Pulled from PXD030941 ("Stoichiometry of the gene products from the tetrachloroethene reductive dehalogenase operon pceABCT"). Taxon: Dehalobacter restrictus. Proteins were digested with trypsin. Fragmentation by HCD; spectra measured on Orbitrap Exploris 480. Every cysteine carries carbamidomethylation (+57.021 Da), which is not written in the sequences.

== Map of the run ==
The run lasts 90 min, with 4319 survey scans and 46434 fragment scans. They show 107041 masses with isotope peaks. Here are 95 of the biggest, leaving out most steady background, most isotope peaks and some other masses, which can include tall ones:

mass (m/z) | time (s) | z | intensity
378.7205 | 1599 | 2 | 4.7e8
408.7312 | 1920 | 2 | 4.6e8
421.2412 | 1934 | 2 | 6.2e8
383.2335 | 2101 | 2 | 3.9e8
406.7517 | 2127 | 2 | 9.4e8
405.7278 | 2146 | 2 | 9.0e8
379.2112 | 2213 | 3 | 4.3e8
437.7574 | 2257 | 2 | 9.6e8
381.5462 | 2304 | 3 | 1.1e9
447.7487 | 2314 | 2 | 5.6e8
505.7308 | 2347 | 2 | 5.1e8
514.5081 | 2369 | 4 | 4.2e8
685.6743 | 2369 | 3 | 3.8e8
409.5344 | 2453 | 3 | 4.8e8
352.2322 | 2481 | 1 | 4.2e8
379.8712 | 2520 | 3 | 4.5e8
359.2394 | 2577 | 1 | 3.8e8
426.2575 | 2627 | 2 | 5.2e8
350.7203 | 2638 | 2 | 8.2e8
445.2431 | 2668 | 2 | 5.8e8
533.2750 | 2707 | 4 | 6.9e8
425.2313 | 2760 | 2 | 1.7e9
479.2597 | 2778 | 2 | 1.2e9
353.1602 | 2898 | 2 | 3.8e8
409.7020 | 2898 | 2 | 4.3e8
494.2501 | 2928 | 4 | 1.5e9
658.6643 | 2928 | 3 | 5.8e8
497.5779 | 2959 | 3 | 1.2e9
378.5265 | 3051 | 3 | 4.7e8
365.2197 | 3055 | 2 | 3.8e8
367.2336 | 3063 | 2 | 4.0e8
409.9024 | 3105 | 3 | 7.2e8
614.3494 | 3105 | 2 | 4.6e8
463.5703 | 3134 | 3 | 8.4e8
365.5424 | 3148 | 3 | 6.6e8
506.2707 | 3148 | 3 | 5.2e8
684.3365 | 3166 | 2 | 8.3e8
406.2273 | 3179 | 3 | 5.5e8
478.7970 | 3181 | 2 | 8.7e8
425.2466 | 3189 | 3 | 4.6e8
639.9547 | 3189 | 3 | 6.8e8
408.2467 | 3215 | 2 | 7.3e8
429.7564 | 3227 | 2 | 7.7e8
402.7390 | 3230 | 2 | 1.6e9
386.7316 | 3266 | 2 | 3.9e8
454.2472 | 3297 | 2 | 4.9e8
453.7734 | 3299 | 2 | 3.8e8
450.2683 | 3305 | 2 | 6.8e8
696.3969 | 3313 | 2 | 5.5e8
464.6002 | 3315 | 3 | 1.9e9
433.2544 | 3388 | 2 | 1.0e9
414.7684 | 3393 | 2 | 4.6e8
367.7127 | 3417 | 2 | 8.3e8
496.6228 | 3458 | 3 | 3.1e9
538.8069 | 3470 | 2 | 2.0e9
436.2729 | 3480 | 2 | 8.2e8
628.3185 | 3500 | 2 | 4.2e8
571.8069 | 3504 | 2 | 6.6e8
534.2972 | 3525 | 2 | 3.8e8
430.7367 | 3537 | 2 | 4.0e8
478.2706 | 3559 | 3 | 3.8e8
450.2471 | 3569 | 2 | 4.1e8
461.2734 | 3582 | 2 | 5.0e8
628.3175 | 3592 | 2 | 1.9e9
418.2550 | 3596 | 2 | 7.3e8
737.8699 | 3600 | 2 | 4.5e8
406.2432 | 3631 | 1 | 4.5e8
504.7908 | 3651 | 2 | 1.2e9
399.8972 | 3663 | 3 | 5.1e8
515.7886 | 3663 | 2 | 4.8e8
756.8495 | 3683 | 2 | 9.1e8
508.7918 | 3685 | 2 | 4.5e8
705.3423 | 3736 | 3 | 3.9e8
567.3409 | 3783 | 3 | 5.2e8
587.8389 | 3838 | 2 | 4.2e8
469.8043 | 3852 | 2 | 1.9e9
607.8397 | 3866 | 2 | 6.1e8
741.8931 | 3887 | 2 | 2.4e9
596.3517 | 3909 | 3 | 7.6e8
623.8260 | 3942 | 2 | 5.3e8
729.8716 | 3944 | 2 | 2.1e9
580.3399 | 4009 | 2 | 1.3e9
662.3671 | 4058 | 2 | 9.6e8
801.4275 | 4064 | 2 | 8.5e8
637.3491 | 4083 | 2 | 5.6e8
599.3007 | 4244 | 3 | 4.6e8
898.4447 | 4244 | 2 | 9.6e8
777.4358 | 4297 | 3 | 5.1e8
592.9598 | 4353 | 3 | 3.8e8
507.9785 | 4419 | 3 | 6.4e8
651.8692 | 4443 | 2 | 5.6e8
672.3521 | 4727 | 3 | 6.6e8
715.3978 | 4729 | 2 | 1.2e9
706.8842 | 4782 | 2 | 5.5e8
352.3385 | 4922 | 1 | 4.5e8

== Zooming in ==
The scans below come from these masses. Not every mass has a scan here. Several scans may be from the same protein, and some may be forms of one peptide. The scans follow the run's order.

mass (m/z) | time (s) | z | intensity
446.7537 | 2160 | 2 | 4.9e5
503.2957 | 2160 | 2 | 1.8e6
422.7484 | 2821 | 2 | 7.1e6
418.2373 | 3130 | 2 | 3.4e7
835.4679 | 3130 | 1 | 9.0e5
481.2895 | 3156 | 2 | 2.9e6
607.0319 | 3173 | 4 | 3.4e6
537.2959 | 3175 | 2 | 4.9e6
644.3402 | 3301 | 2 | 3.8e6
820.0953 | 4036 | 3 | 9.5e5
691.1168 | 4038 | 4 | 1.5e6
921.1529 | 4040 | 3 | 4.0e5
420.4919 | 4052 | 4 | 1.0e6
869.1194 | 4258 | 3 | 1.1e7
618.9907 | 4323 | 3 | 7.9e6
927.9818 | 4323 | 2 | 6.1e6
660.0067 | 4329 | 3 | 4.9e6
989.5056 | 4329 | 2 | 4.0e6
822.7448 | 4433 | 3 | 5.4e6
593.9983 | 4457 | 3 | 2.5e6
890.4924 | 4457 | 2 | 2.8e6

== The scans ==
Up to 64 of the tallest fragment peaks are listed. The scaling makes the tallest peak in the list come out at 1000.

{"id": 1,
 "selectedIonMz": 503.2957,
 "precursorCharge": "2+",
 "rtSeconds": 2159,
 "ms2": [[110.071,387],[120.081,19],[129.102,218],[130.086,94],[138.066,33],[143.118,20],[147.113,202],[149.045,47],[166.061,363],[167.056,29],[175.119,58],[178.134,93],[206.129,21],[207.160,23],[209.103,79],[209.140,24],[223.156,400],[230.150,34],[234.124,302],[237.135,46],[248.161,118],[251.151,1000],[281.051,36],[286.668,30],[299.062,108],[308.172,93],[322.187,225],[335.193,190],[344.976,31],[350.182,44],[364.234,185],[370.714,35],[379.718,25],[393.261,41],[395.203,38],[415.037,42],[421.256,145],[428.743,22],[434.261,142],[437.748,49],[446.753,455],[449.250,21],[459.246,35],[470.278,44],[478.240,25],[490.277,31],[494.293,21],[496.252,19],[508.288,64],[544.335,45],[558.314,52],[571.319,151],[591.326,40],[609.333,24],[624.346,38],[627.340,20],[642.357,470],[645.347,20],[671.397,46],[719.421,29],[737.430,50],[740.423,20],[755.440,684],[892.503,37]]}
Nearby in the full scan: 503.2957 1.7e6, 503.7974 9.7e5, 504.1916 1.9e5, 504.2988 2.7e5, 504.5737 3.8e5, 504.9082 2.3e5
Assignment: LHIAHVSTK, 99%
Peaks accounted for: 110.07 (immonium H), 129.10 (y(1)-H2O), 130.09 (y(1)-NH3), 147.11 (y(1)), 209.10 (AH internal), 209.14 (HV-CO internal), 223.16 (a(2)), 230.15 (y(2)-H2O), 237.14 (HV internal), 248.16 (y(2)), 251.15 (b(2)), 286.67 (b(5) 2+), 308.17 (AHV internal), 322.19 (HIA internal), 335.19 (y(3)), 364.23 (b(3)), 370.71 (b(7)-H2O 2+), 379.72 (b(7) 2+), 395.20 (AHVS internal), 421.26 (IAHV internal), 434.26 (y(4)), 437.75 (y(8)-H2O 2+), 446.75 (y(8) 2+), 459.25 (HIAH internal), 494.29 (prec-H2O 2+), 571.32 (y(5)), 624.35 (y(6)-H2O), 642.36 (y(6)), 671.40 (b(6)), 737.43 (y(7)-H2O), 740.42 (b(7)-H2O), 755.44 (y(7)), 892.50 (y(8))

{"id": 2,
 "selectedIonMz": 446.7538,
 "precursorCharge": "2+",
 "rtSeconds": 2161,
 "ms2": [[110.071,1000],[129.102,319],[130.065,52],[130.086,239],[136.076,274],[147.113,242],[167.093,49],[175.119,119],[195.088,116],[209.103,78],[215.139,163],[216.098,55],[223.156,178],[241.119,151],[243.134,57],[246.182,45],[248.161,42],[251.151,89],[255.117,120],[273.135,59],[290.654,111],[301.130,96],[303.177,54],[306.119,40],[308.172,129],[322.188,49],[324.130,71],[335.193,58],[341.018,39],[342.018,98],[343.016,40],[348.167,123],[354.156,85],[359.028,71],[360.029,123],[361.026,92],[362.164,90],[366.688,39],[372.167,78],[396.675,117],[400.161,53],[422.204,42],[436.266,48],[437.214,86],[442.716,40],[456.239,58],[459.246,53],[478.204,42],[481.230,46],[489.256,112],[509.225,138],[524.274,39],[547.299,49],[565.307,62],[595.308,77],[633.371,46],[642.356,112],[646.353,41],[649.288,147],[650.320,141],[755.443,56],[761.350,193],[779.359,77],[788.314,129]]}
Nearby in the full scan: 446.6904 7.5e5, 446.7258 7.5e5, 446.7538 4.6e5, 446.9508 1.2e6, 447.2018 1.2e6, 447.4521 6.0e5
Relative to scan 1, the neutral mass is about 113.08 Da lighter. The two peak together, so the shorter may have broken off the longer in the ion source. Recurring here: scan 1's y(1), y(2), y(3), y(6) and y(7). Moved by the same mass: that scan's b(3) to 251.15 (b(2) here).
Assignment: HIAHVSTK, 99%
Peaks accounted for: 110.07 (immonium H), 129.10 (y(1)-H2O), 130.09 (y(1)-NH3), 147.11 (y(1)), 223.16 (a(2)), 248.16 (y(2)), 251.15 (b(2)), 308.17 (AHV internal), 322.19 (b(3)), 335.19 (y(3)), 459.25 (b(4)), 642.36 (y(6)), 755.44 (y(7))

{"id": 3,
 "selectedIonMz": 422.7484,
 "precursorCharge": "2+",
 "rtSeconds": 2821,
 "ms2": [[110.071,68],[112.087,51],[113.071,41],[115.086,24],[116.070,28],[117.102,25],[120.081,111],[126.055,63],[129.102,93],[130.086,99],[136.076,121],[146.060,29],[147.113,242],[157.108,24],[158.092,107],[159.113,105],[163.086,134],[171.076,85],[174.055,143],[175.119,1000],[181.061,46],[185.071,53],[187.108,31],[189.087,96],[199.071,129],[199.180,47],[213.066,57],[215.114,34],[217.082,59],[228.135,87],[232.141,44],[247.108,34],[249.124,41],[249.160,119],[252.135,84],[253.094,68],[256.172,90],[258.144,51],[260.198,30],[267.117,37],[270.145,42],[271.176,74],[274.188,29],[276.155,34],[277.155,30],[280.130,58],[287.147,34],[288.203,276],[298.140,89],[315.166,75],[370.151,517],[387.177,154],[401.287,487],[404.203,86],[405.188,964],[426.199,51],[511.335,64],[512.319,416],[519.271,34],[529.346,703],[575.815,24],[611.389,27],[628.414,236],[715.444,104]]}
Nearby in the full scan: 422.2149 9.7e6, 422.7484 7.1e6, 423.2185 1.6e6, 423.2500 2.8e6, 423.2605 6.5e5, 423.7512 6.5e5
Assignment: ESVQIIR, 99%
Peaks accounted for: 112.09 (immonium R-NH3), 157.11 (y(1)-H2O), 158.09 (y(1)-NH3), 159.11 (SV-CO internal), 175.12 (y(1)), 187.11 (SV internal), 189.09 (a(2)), 199.07 (b(2)-H2O), 217.08 (b(2)), 228.14 (VQ internal), 271.18 (y(2)-NH3), 288.20 (y(2)), 298.14 (b(3)-H2O), 315.17 (SVQ internal), 401.29 (y(3)), 426.20 (b(4)-H2O), 511.34 (y(4)-H2O), 512.32 (y(4)-NH3), 529.35 (y(4)), 611.39 (y(5)-NH3), 628.41 (y(5)), 715.44 (y(6))

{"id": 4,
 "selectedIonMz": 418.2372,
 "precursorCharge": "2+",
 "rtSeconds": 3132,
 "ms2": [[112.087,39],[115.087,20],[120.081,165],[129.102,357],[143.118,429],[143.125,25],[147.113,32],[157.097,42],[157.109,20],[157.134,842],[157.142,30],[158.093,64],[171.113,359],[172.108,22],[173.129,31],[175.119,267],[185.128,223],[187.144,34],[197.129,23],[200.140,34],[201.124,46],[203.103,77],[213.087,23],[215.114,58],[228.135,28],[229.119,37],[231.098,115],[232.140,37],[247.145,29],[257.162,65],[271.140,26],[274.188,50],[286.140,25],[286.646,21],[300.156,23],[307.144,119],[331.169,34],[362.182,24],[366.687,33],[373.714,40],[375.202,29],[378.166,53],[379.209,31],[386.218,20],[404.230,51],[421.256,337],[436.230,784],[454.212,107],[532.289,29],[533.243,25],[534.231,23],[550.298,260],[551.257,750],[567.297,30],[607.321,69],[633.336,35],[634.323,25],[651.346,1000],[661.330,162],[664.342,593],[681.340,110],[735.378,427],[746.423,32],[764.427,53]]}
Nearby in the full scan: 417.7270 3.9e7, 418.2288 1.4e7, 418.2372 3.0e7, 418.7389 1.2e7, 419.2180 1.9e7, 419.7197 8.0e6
Assignment: ALTEFVR, 98%
Peaks accounted for: 112.09 (immonium R-NH3), 120.08 (immonium F), 157.11 (y(1)-H2O), 157.13 (a(2)), 158.09 (y(1)-NH3), 175.12 (y(1)), 185.13 (b(2)), 257.16 (y(2)-NH3), 274.19 (y(2)), 373.71 (y(6)-H2O 2+), 378.17 (TEF internal), 404.23 (y(3)-NH3), 421.26 (y(3)), 532.29 (y(4)-H2O), 550.30 (y(4)), 633.34 (y(5)-H2O), 634.32 (y(5)-NH3), 651.35 (y(5)), 746.42 (y(6)-H2O), 764.43 (y(6))

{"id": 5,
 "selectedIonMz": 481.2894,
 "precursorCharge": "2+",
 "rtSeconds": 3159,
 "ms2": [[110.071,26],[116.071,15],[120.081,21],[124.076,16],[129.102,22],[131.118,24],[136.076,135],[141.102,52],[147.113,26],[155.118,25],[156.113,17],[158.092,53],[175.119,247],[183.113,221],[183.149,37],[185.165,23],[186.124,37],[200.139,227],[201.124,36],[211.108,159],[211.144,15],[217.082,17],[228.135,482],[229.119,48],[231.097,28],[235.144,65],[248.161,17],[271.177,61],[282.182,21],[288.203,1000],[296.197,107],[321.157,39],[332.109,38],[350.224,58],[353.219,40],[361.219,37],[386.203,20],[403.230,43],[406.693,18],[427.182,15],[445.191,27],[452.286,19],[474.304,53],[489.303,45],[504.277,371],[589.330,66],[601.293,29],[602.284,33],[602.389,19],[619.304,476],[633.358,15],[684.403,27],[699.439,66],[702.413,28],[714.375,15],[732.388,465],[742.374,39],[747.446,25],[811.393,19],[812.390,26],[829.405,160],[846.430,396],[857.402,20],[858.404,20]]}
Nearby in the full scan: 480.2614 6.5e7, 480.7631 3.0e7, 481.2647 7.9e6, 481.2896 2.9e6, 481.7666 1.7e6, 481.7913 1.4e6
Assignment: VYPIAAVTK, 75%; else something unlisted, 25%
Peaks accounted for: 129.10 (y(1)-H2O), 136.08 (immonium Y), 147.11 (y(1)), 201.12 (y(4)-NH3 2+), 235.14 (a(2)), 248.16 (y(2)), 350.22 (y(7) 2+), 489.30 (y(5)), 602.39 (y(6)), 699.44 (y(7))

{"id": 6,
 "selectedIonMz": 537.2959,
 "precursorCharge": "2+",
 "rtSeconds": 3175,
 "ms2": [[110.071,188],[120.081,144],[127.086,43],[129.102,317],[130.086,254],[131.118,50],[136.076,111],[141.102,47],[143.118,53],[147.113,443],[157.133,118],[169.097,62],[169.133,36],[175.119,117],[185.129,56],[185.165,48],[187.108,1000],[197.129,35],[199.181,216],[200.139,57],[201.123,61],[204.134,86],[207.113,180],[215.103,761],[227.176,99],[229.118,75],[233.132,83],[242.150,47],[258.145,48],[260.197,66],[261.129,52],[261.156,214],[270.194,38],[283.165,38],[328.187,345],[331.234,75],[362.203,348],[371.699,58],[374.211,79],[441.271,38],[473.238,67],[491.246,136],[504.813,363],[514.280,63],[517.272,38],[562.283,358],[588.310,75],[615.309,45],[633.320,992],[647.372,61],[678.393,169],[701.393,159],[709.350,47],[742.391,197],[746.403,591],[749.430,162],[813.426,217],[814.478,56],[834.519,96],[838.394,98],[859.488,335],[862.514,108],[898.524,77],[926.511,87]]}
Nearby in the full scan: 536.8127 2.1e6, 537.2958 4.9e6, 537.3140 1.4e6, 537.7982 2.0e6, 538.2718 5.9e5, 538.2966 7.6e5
Assignment: DVLLAAETGGK, 99%
Peaks accounted for: 129.10 (y(1)-H2O), 130.09 (y(1)-NH3), 147.11 (y(1)), 157.13 (LA-CO internal), 185.13 (LA internal), 187.11 (a(2)), 199.18 (LL-CO internal), 204.13 (y(2)), 215.10 (b(2)), 227.18 (LL internal), 261.16 (y(3)), 328.19 (b(3)), 362.20 (y(4)), 441.27 (b(4)), 473.24 (y(5)-H2O), 491.25 (y(5)), 562.28 (y(6)), 615.31 (y(7)-H2O), 633.32 (y(7)), 746.40 (y(8)), 859.49 (y(9))
Likely interfering peptide: RLPM(+15.99)LDAIK (2+), giving 260.20 (y(2)), 270.19 (b(2)), 331.23 (y(3)), 514.28 (b(4)), 742.39 (b(6)), 813.43 (b(7)), 926.51 (b(8))

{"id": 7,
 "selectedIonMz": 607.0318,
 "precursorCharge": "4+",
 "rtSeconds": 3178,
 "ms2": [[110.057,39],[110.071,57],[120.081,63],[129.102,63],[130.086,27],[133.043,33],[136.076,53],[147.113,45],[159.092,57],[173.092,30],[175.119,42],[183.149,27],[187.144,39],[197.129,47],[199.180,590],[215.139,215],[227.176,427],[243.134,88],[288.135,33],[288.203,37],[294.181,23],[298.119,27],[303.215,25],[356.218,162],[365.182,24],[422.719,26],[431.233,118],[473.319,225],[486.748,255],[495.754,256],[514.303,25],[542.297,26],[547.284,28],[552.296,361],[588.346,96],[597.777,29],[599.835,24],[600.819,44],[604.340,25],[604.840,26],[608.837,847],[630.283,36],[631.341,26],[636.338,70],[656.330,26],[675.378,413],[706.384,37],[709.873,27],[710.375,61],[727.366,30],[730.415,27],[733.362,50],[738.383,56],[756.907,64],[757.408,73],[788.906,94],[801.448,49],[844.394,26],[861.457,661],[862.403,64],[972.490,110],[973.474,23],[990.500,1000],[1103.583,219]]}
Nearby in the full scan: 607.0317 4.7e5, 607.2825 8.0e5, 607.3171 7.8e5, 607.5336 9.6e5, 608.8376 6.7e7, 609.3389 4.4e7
Assignment: LTGCPIISHCEDDSLAGHGVMR, 60%; else something unlisted, 40%
Peaks accounted for: 110.07 (immonium H), 133.04 (immonium C(cam)), 175.12 (y(1)), 187.14 (a(2)), 197.13 (b(2)-H2O), 215.14 (b(2)), 656.33 (y(6)), 727.37 (y(7))

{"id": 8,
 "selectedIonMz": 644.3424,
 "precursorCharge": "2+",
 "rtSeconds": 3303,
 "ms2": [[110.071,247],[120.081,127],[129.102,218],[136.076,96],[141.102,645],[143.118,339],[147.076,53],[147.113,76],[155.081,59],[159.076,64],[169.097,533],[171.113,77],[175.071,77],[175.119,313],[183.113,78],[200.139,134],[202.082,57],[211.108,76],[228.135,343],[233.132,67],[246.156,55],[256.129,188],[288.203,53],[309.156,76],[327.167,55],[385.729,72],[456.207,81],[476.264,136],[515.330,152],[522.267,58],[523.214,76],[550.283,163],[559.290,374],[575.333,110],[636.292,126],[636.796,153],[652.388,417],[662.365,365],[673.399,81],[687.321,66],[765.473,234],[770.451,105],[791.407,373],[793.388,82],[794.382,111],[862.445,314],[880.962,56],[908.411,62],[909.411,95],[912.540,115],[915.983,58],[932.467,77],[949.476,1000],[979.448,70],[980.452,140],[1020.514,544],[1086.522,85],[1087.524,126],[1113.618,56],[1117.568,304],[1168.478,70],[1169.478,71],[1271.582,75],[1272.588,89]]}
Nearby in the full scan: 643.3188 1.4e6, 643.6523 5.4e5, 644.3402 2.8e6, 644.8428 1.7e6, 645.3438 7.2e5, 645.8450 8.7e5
Assignment: GIPASAESVMVAR, 99%
Peaks accounted for: 141.10 (PA-CO internal), 143.12 (a(2)), 159.08 (AS internal), 169.10 (PA internal), 171.11 (b(2)), 175.12 (y(1)), 246.16 (y(2)), 256.13 (PAS internal), 327.17 (PASA internal), 456.21 (PASAE internal), 476.26 (y(4)), 550.28 (y(11)-H2O 2+), 559.29 (y(11) 2+), 575.33 (y(5)), 662.37 (y(6)), 791.41 (y(7)), 862.45 (y(8)), 949.48 (y(9)), 1020.51 (y(10)), 1117.57 (y(11))

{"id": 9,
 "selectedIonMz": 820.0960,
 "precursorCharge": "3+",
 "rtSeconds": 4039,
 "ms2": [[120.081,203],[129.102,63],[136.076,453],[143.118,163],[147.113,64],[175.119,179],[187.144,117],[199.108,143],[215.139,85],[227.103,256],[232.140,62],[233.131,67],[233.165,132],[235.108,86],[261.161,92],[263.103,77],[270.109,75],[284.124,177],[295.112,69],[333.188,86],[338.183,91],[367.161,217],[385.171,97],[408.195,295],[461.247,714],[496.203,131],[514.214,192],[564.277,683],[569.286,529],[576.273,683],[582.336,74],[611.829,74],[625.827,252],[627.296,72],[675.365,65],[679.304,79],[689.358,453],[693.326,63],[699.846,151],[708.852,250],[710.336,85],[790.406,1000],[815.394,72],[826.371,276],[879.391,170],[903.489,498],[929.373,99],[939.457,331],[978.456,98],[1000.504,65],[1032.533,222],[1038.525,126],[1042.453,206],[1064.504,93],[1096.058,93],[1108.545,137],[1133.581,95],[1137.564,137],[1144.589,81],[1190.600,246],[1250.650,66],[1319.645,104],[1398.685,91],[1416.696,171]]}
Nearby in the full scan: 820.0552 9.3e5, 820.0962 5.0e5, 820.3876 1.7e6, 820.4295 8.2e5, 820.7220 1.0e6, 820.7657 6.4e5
Assignment: GLPGGTLRPGSQADLVLFDPEYR, 90%
Peaks accounted for: 120.08 (immonium F), 136.08 (immonium Y), 143.12 (a(2)), 175.12 (y(1)), 338.18 (y(2)), 564.28 (y(4)), 582.34 (PGGTLR internal), 679.30 (y(5)), 826.37 (y(6)), 939.46 (y(7)), 1038.53 (y(8)), 1096.06 (y(20) 2+), 1144.59 (y(21) 2+)

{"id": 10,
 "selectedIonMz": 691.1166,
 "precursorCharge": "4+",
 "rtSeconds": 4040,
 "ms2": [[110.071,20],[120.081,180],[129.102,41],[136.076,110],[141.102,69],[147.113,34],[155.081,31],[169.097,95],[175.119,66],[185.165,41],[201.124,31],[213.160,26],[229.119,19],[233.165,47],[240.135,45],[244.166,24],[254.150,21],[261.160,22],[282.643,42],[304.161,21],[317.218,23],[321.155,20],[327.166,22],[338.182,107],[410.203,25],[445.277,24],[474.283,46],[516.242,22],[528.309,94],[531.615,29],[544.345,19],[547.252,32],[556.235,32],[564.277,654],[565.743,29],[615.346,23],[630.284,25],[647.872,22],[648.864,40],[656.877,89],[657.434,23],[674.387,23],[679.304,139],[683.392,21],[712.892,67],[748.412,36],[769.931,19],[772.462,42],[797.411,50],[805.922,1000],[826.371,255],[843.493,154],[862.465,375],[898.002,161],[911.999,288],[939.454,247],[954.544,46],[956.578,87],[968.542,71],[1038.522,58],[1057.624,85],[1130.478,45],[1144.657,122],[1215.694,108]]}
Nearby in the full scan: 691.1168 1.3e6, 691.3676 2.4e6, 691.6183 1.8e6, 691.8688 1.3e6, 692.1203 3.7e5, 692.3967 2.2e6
Against scan 9, this peptide measures about 303.17 Da heavier. The peaks in common include scan 9's y(1), y(2), y(4), y(5), y(6), y(7) and y(8).
Assignment: RFGLPGGTLRPGSQADLVLFDPEYR, 99%
Peaks accounted for: 120.08 (immonium F), 136.08 (immonium Y), 155.08 (PG internal), 175.12 (y(1)), 185.17 (LV-CO internal), 201.12 (DL-CO internal), 213.16 (LV internal), 229.12 (DL internal), 233.17 (LF-CO internal), 261.16 (LF internal), 282.64 (y(4) 2+), 321.16 (y(2)-NH3), 338.18 (y(2)), 474.28 (b(4)), 528.31 (b(10) 2+), 547.25 (y(4)-NH3), 556.24 (PGSQAD internal), 564.28 (y(4)), 648.86 (b(13) 2+), 679.30 (y(5)), 712.89 (b(14) 2+), 748.41 (b(15) 2+), 797.41 (b(16)-NH3 2+), 805.92 (b(16) 2+), 826.37 (y(6)), 862.47 (b(17) 2+), 912.00 (b(18) 2+), 939.45 (y(7)), 968.54 (b(19) 2+), 1038.52 (y(8))

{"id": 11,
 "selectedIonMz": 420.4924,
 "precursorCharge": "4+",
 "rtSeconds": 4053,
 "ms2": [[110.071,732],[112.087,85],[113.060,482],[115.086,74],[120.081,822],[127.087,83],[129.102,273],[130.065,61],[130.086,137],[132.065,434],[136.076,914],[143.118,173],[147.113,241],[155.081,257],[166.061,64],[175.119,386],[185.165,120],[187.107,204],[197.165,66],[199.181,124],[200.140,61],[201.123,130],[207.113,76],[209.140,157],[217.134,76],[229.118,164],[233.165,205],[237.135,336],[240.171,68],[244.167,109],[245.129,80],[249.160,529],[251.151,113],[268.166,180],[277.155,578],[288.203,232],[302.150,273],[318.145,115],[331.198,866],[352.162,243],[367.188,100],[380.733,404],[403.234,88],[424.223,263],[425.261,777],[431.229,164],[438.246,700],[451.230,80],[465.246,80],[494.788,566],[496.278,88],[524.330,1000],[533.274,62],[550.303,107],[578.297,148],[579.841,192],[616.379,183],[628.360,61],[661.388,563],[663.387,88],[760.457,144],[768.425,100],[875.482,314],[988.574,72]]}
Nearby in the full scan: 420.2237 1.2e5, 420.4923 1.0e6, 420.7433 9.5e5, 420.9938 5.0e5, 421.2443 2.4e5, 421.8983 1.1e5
Assignment: YLFPGLIDVHVHLR, 99%
Peaks accounted for: 110.07 (immonium H), 112.09 (immonium R-NH3), 120.08 (immonium F), 127.09 (PG-CO internal), 136.08 (immonium Y), 155.08 (PG internal), 175.12 (y(1)), 201.12 (ID-CO internal), 209.14 (VH-CO internal), 217.13 (FP-CO internal), 229.12 (ID internal), 237.14 (VH internal), 245.13 (FP internal), 249.16 (a(2)), 251.15 (HL internal), 268.17 (PGL internal), 277.16 (b(2)), 288.20 (y(2)), 302.15 (FPG internal), 331.20 (y(5) 2+), 352.16 (DVH internal), 380.73 (y(6) 2+), 424.22 (b(3)), 425.26 (y(3)), 438.25 (y(7) 2+), 451.23 (DVHV internal), 465.25 (IDVH internal), 494.79 (y(8) 2+), 496.28 (PGLID internal), 524.33 (y(4)), 550.30 (a(5)), 578.30 (b(5)), 579.84 (y(10) 2+), 661.39 (y(5)), 760.46 (y(6)), 875.48 (y(7)), 988.57 (y(8))

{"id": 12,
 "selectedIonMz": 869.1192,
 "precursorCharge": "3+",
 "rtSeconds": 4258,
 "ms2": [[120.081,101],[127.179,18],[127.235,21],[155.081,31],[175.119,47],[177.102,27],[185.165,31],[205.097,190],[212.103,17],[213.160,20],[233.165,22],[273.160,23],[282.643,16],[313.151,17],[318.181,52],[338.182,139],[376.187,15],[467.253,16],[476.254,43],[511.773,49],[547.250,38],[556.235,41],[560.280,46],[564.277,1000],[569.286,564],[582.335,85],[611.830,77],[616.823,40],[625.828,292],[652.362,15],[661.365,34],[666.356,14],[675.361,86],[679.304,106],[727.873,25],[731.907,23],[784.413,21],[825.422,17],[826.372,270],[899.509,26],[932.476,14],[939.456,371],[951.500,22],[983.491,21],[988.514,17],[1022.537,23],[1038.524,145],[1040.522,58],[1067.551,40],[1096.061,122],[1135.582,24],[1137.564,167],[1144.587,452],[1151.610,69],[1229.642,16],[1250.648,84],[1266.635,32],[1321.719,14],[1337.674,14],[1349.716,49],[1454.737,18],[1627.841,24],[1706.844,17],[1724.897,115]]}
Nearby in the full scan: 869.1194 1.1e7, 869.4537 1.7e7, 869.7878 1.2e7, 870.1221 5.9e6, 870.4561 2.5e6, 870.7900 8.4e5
Compared with scan 9, this peptide measures about 147.07 Da heavier. The peaks in common include that scan's y(2), y(4), y(5), y(6), y(7), y(8), y(20) 2+ and y(21) 2+.
Assignment: FGLPGGTLRPGSQADLVLFDPEYR, 99%
Peaks accounted for: 120.08 (immonium F), 155.08 (PG internal), 175.12 (y(1)), 177.10 (a(2)), 185.17 (LV-CO internal), 205.10 (b(2)), 212.10 (PGG internal), 213.16 (LV internal), 282.64 (y(4) 2+), 313.15 (PGGT internal), 318.18 (b(3)), 338.18 (y(2)), 376.19 (LFD internal), 547.25 (y(4)-NH3), 556.24 (PGSQAD internal), 564.28 (y(4)), 582.34 (PGGTLR internal), 679.30 (y(5)), 727.87 (b(15) 2+), 784.41 (b(16) 2+), 826.37 (y(6)), 899.51 (b(9)), 939.46 (y(7)), 988.51 (y(17) 2+), 1038.52 (y(8)), 1067.55 (y(19) 2+), 1096.06 (y(20) 2+), 1135.58 (y(21)-H2O 2+), 1144.59 (y(21) 2+), 1151.61 (y(9)), 1229.64 (y(23) 2+), 1266.64 (y(10)), 1337.67 (y(11)), 1454.74 (b(15)), 1706.84 (y(15))

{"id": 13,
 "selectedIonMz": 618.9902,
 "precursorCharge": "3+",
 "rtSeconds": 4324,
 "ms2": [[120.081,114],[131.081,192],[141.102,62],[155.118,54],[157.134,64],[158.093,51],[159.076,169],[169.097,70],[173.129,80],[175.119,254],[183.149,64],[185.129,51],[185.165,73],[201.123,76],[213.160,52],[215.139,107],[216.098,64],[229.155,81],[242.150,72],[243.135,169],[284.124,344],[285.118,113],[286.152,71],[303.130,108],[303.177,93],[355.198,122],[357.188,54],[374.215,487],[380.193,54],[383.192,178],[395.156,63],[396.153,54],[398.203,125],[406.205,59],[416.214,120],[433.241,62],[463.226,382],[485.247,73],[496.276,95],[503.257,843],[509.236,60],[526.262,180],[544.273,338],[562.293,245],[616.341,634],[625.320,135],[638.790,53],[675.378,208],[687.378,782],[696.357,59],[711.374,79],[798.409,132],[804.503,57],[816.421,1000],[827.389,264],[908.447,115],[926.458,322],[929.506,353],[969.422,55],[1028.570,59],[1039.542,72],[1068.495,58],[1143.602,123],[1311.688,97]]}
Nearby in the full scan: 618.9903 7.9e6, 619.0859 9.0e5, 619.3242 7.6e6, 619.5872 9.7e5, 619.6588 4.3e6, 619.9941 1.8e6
Assignment: SAGSLQPADVLEALEAQR, 99%
Peaks accounted for: 131.08 (a(2)), 141.10 (PA-CO internal), 157.13 (AL-CO internal), 158.09 (y(1)-NH3), 159.08 (b(2)), 169.10 (PA internal), 173.13 (SL-CO internal), 175.12 (y(1)), 185.13 (AL internal), 185.17 (VL-CO internal), 201.12 (SL internal), 213.16 (VL internal), 215.14 (LE-CO internal), 216.10 (b(3)), 242.15 (LQ internal), 243.14 (LE internal), 284.12 (PAD internal), 285.12 (b(4)-H2O), 286.15 (y(2)-NH3), 303.13 (b(4)), 303.18 (y(2)), 357.19 (y(3)-NH3), 374.22 (y(3)), 383.19 (PADV internal), 398.20 (b(5)-H2O), 416.21 (b(5)), 485.25 (y(4)-H2O), 496.28 (PADVL internal), 503.26 (y(4)), 526.26 (b(6)-H2O), 544.27 (b(6)), 616.34 (y(5)), 625.32 (PADVLE internal), 687.38 (y(6)), 711.37 (y(13)-H2O 2+), 798.41 (y(7)-H2O), 816.42 (y(7)), 827.39 (b(9)), 908.45 (b(10)-H2O), 926.46 (b(10)), 929.51 (y(8)), 1028.57 (y(9)), 1039.54 (b(11)), 1143.60 (y(10)), 1311.69 (y(12))

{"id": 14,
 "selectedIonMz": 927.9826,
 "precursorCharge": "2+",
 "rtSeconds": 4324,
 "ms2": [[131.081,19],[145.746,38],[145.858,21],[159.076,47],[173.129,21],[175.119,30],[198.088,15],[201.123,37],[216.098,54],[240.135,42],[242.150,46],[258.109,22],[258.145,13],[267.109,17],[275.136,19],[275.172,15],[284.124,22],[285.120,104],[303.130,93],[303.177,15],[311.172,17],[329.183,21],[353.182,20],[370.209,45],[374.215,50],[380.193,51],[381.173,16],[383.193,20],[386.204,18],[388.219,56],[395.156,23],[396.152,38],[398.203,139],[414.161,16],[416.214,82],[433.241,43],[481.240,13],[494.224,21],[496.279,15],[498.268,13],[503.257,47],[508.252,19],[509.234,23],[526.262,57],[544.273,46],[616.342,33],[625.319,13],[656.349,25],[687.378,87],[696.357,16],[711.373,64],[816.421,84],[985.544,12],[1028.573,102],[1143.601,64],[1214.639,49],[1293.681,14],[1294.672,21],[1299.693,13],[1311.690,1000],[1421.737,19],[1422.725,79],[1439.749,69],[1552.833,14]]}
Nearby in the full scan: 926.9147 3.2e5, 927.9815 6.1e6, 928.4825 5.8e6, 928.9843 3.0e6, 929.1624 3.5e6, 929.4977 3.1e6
Same neutral mass as scan 13, in a different charge state and at about the same time. Shared peaks include scan 13's y(3), y(4), y(5), y(6), y(7), y(9), y(10) and y(12).
Assignment: SAGSLQPADVLEALEAQR, 99%
Peaks accounted for: 131.08 (a(2)), 159.08 (b(2)), 173.13 (SL-CO internal), 175.12 (y(1)), 198.09 (b(3)-H2O), 201.12 (SL internal), 216.10 (b(3)), 240.14 (GSL-H2O internal), 242.15 (LQ internal), 258.15 (GSL internal), 275.14 (a(4)), 284.12 (PAD internal), 285.12 (b(4)-H2O), 303.13 (b(4)), 303.18 (y(2)), 311.17 (SLQ-H2O internal), 329.18 (SLQ internal), 374.22 (y(3)), 383.19 (PADV internal), 386.20 (GSLQ internal), 388.22 (a(5)), 398.20 (b(5)-H2O), 416.21 (b(5)), 496.28 (PADVL internal), 503.26 (y(4)), 526.26 (b(6)-H2O), 544.27 (b(6)), 616.34 (y(5)), 625.32 (PADVLE internal), 656.35 (y(12) 2+), 687.38 (y(6)), 711.37 (y(13)-H2O 2+), 816.42 (y(7)), 1028.57 (y(9)), 1143.60 (y(10)), 1214.64 (y(11)), 1293.68 (y(12)-H2O), 1294.67 (y(12)-NH3), 1311.69 (y(12)), 1421.74 (y(13)-H2O), 1422.73 (y(13)-NH3), 1439.75 (y(13)), 1552.83 (y(14))

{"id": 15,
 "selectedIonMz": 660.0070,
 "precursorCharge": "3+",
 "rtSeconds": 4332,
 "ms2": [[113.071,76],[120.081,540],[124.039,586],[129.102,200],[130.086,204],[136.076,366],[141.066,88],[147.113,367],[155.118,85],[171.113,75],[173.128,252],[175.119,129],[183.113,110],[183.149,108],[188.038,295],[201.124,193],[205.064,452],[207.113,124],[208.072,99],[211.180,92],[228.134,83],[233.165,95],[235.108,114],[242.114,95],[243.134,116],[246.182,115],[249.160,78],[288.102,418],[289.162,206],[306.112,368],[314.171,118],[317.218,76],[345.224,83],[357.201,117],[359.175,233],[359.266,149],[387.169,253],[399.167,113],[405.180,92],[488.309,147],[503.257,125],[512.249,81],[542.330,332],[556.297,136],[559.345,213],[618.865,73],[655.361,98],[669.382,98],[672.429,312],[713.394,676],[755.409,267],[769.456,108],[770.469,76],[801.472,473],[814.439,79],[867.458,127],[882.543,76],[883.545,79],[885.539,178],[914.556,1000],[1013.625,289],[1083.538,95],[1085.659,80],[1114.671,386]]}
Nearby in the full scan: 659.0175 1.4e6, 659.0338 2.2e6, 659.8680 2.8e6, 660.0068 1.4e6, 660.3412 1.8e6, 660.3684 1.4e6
Assignment: GGFTSILAMANTTPIVDNR, 90%
Peaks accounted for: 120.08 (immonium F), 175.12 (y(1)), 289.16 (y(2)), 357.20 (y(6) 2+), 503.26 (y(4)), 713.39 (y(6)), 814.44 (y(7)), 1083.54 (y(10)-NH3)
Likely interfering peptide: GM(+15.99)TVLELAELVK (2+), giving 147.11 (y(1)), 205.06 (b(2)), 246.18 (y(2)), 306.11 (b(3)), 359.27 (y(3)), 405.18 (b(4)), 488.31 (y(4)), 559.35 (y(5)), 672.43 (y(6)), 801.47 (y(7)), 914.56 (y(8)), 1013.63 (y(9)), 1114.67 (y(10))

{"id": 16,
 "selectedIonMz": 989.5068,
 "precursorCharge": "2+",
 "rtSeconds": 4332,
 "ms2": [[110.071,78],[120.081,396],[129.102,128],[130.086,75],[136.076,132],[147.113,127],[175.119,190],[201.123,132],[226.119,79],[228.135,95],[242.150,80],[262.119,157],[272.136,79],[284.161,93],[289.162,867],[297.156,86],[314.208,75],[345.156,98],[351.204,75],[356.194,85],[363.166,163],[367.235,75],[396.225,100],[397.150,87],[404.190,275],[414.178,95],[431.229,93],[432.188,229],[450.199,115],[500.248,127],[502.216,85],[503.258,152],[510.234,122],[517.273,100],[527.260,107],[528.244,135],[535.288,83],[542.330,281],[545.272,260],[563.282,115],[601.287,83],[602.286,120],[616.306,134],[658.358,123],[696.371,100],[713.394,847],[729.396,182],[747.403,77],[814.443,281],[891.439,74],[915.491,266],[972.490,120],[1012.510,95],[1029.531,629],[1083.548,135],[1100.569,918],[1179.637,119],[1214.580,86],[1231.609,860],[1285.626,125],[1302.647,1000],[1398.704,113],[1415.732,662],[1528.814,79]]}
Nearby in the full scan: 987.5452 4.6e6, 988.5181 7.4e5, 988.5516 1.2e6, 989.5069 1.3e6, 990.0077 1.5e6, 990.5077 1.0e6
The same neutral mass as scan 15, at another charge and at about the same time. The peaks in common include scan 15's y(1), y(2), y(4), y(6) and y(7).
Assignment: GGFTSILAMANTTPIVDNR, 99%
Peaks accounted for: 120.08 (immonium F), 175.12 (y(1)), 201.12 (SI internal), 262.12 (b(3)), 272.14 (y(2)-NH3), 289.16 (y(2)), 314.21 (SIL internal), 345.16 (b(4)-H2O), 363.17 (b(4)), 404.19 (y(3)), 432.19 (b(5)-H2O), 450.20 (b(5)), 503.26 (y(4)), 535.29 (a(6)), 545.27 (b(6)-H2O), 563.28 (b(6)), 616.31 (y(11) 2+), 658.36 (b(7)-H2O), 696.37 (y(6)-NH3), 713.39 (y(6)), 729.40 (b(8)-H2O), 747.40 (b(8)), 814.44 (y(7)), 915.49 (y(8)), 1012.51 (y(9)-NH3), 1029.53 (y(9)), 1083.55 (y(10)-NH3), 1100.57 (y(10)), 1214.58 (y(11)-NH3), 1231.61 (y(11)), 1285.63 (y(12)-NH3), 1302.65 (y(12)), 1398.70 (y(13)-NH3), 1415.73 (y(13)), 1528.81 (y(14))

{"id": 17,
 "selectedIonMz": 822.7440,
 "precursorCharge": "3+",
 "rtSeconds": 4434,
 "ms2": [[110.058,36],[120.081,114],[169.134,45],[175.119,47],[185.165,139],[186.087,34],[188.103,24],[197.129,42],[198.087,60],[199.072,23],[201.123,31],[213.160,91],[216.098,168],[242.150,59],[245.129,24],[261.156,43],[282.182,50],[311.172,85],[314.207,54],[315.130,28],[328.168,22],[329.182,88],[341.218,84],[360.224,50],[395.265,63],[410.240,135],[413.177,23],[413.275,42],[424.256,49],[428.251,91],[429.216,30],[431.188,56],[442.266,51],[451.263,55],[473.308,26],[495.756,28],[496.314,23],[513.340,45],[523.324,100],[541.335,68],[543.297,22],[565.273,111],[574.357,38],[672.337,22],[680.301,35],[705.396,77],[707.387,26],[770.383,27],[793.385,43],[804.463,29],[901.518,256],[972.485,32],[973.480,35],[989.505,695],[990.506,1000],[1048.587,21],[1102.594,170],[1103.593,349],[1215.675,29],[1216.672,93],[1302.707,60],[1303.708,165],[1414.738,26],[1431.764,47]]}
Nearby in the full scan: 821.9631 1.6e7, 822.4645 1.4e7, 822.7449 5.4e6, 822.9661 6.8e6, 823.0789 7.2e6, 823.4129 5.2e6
Assignment: SQNTPFLGQEMQGFPVMTIVGGK, 99%
Peaks accounted for: 120.08 (immonium F), 188.10 (a(2)), 198.09 (b(2)-H2O), 199.07 (b(2)-NH3), 216.10 (b(2)), 261.16 (y(3)), 314.21 (TIV internal), 315.13 (GQE internal), 328.17 (PVM internal), 360.22 (y(4)), 413.18 (b(4)-H2O), 429.22 (PVMT internal), 431.19 (b(4)), 451.26 (y(9) 2+), 473.31 (y(5)), 543.30 (PFLGQ internal), 574.36 (y(6)), 672.34 (PFLGQE internal), 705.40 (y(7)), 770.38 (b(7)-H2O), 804.46 (y(8)), 901.52 (y(9)), 973.48 (b(9)), 1048.59 (y(10))
Likely interfering peptide: VIQSLLPVLDNFER (2+), giving 175.12 (y(1)), 213.16 (b(2)), 341.22 (b(3)), 428.25 (b(4)), 541.34 (b(5)), 565.27 (y(4)), 680.30 (y(5)), 793.39 (y(6)), 989.51 (y(8)), 1102.59 (y(9)), 1215.68 (y(10)), 1302.71 (y(11))

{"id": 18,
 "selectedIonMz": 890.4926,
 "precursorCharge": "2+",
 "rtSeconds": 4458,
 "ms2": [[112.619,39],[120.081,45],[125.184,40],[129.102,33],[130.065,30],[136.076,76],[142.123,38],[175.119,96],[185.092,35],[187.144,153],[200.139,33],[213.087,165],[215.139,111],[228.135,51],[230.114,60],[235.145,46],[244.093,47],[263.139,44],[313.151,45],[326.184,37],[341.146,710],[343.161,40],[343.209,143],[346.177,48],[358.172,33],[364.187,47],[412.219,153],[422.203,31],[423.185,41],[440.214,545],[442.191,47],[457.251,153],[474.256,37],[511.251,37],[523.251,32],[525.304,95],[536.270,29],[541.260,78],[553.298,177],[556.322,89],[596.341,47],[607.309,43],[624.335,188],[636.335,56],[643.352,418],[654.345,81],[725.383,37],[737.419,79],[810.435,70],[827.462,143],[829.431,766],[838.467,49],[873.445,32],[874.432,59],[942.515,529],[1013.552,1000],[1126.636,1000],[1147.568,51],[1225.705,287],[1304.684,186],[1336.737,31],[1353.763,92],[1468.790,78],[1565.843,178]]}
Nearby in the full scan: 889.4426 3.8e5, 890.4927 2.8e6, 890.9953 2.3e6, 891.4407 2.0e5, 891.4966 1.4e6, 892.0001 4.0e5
Assignment: ITPDQVIALWSVNPAR, 99%
Peaks accounted for: 175.12 (y(1)), 185.09 (PD-CO internal), 187.14 (a(2)), 200.14 (QV-CO internal), 213.09 (PD internal), 215.14 (b(2)), 228.14 (QV internal), 244.09 (DQ internal), 326.18 (y(3)-NH3), 341.15 (PDQ internal), 343.16 (DQV internal), 343.21 (y(3)), 440.21 (PDQV internal), 442.19 (TPDQ internal), 457.25 (y(4)), 553.30 (PDQVI internal), 556.32 (y(5)), 624.34 (PDQVIA internal), 636.34 (b(6)-H2O), 643.35 (y(6)), 654.35 (b(6)), 829.43 (y(7)), 838.47 (b(8)), 942.52 (y(8)), 1013.55 (y(9)), 1126.64 (y(10)), 1225.71 (y(11)), 1336.74 (y(12)-NH3), 1353.76 (y(12)), 1468.79 (y(13)), 1565.84 (y(14))

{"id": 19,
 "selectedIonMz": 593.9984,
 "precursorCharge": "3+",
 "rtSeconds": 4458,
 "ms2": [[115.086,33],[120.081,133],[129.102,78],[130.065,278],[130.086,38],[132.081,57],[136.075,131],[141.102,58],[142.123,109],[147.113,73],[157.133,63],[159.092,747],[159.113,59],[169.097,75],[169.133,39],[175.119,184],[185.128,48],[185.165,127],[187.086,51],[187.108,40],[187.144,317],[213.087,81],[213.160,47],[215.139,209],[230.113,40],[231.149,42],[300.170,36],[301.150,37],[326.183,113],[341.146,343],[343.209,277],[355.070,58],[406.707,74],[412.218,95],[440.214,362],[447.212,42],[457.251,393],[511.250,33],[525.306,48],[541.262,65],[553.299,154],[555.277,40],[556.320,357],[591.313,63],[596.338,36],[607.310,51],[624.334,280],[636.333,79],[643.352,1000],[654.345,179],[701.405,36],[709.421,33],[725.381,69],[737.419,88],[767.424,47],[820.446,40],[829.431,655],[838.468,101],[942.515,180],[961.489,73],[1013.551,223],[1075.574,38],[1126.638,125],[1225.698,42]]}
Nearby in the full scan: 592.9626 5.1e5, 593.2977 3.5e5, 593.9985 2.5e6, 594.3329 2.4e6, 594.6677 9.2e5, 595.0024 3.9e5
Same neutral mass as scan 18, at another charge and at about the same time. Shared peaks include scan 18's y(4), y(5), y(6), y(7), y(8), y(9), y(10) and y(11).
Assignment: ITPDQVIALWSVNPAR, 99%
Peaks accounted for: 141.10 (PA-CO internal), 157.13 (IA-CO internal), 159.09 (immonium W), 159.11 (SV-CO internal), 169.10 (PA internal), 175.12 (y(1)), 185.13 (IA internal), 185.17 (VI-CO internal), 187.11 (SV internal), 187.14 (a(2)), 213.09 (PD internal), 213.16 (VI internal), 215.14 (b(2)), 300.17 (LW internal), 301.15 (SVN internal), 326.18 (y(3)-NH3), 341.15 (PDQ internal), 343.21 (y(3)), 406.71 (y(7)-NH3 2+), 440.21 (PDQV internal), 457.25 (y(4)), 553.30 (PDQVI internal), 555.28 (b(5)), 556.32 (y(5)), 624.33 (PDQVIA internal), 636.33 (b(6)-H2O), 643.35 (y(6)), 654.35 (b(6)), 767.42 (b(7)), 829.43 (y(7)), 838.47 (b(8)), 942.52 (y(8)), 1013.55 (y(9)), 1126.64 (y(10)), 1225.70 (y(11))

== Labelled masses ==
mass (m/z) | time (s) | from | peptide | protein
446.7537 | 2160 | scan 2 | HIAHVSTK | pyrC
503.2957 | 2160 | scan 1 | LHIAHVSTK | pyrC
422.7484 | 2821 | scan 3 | ESVQIIR | pyrC
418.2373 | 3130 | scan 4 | ALTEFVR | pyrC
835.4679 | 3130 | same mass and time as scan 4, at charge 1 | ALTEFVR | pyrC
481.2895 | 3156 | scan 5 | VYPIAAVTK (uncertain) | pyrC, if the peptide is right
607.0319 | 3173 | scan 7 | LTGCPIISHCEDDSLAGHGVMR (uncertain) | pyrC, if the peptide is right
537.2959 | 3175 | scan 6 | DVLLAAETGGK | pyrC
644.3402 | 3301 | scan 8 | GIPASAESVMVAR | pyrC
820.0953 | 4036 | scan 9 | GLPGGTLRPGSQADLVLFDPEYR | pyrC
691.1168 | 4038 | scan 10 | RFGLPGGTLRPGSQADLVLFDPEYR | pyrC
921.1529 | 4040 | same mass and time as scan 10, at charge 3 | RFGLPGGTLRPGSQADLVLFDPEYR | pyrC
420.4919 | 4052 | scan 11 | YLFPGLIDVHVHLR | pyrC
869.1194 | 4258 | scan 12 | FGLPGGTLRPGSQADLVLFDPEYR | pyrC
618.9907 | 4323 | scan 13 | SAGSLQPADVLEALEAQR | pyrC
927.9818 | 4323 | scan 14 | SAGSLQPADVLEALEAQR | pyrC
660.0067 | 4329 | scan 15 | GGFTSILAMANTTPIVDNR | pyrC
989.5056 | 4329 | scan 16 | GGFTSILAMANTTPIVDNR | pyrC
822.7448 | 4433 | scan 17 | SQNTPFLGQEMQGFPVMTIVGGK | pyrC
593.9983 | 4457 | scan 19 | ITPDQVIALWSVNPAR | pyrC
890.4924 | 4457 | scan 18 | ITPDQVIALWSVNPAR | pyrC

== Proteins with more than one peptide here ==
- Scans 1, 2, 3, 4, 6, 8, 9, 10, 11, 12, 13, 14, 15, 16, 17, 18 and 19: 14 peptides of Dihydroorotase (pyrC, A0A857DKP7). These scans cover residues 32-49, 62-75, 95-120, 215-254, 356-396 and 408-430 of its 445 residues. Scans 5 and 7 may belong here too.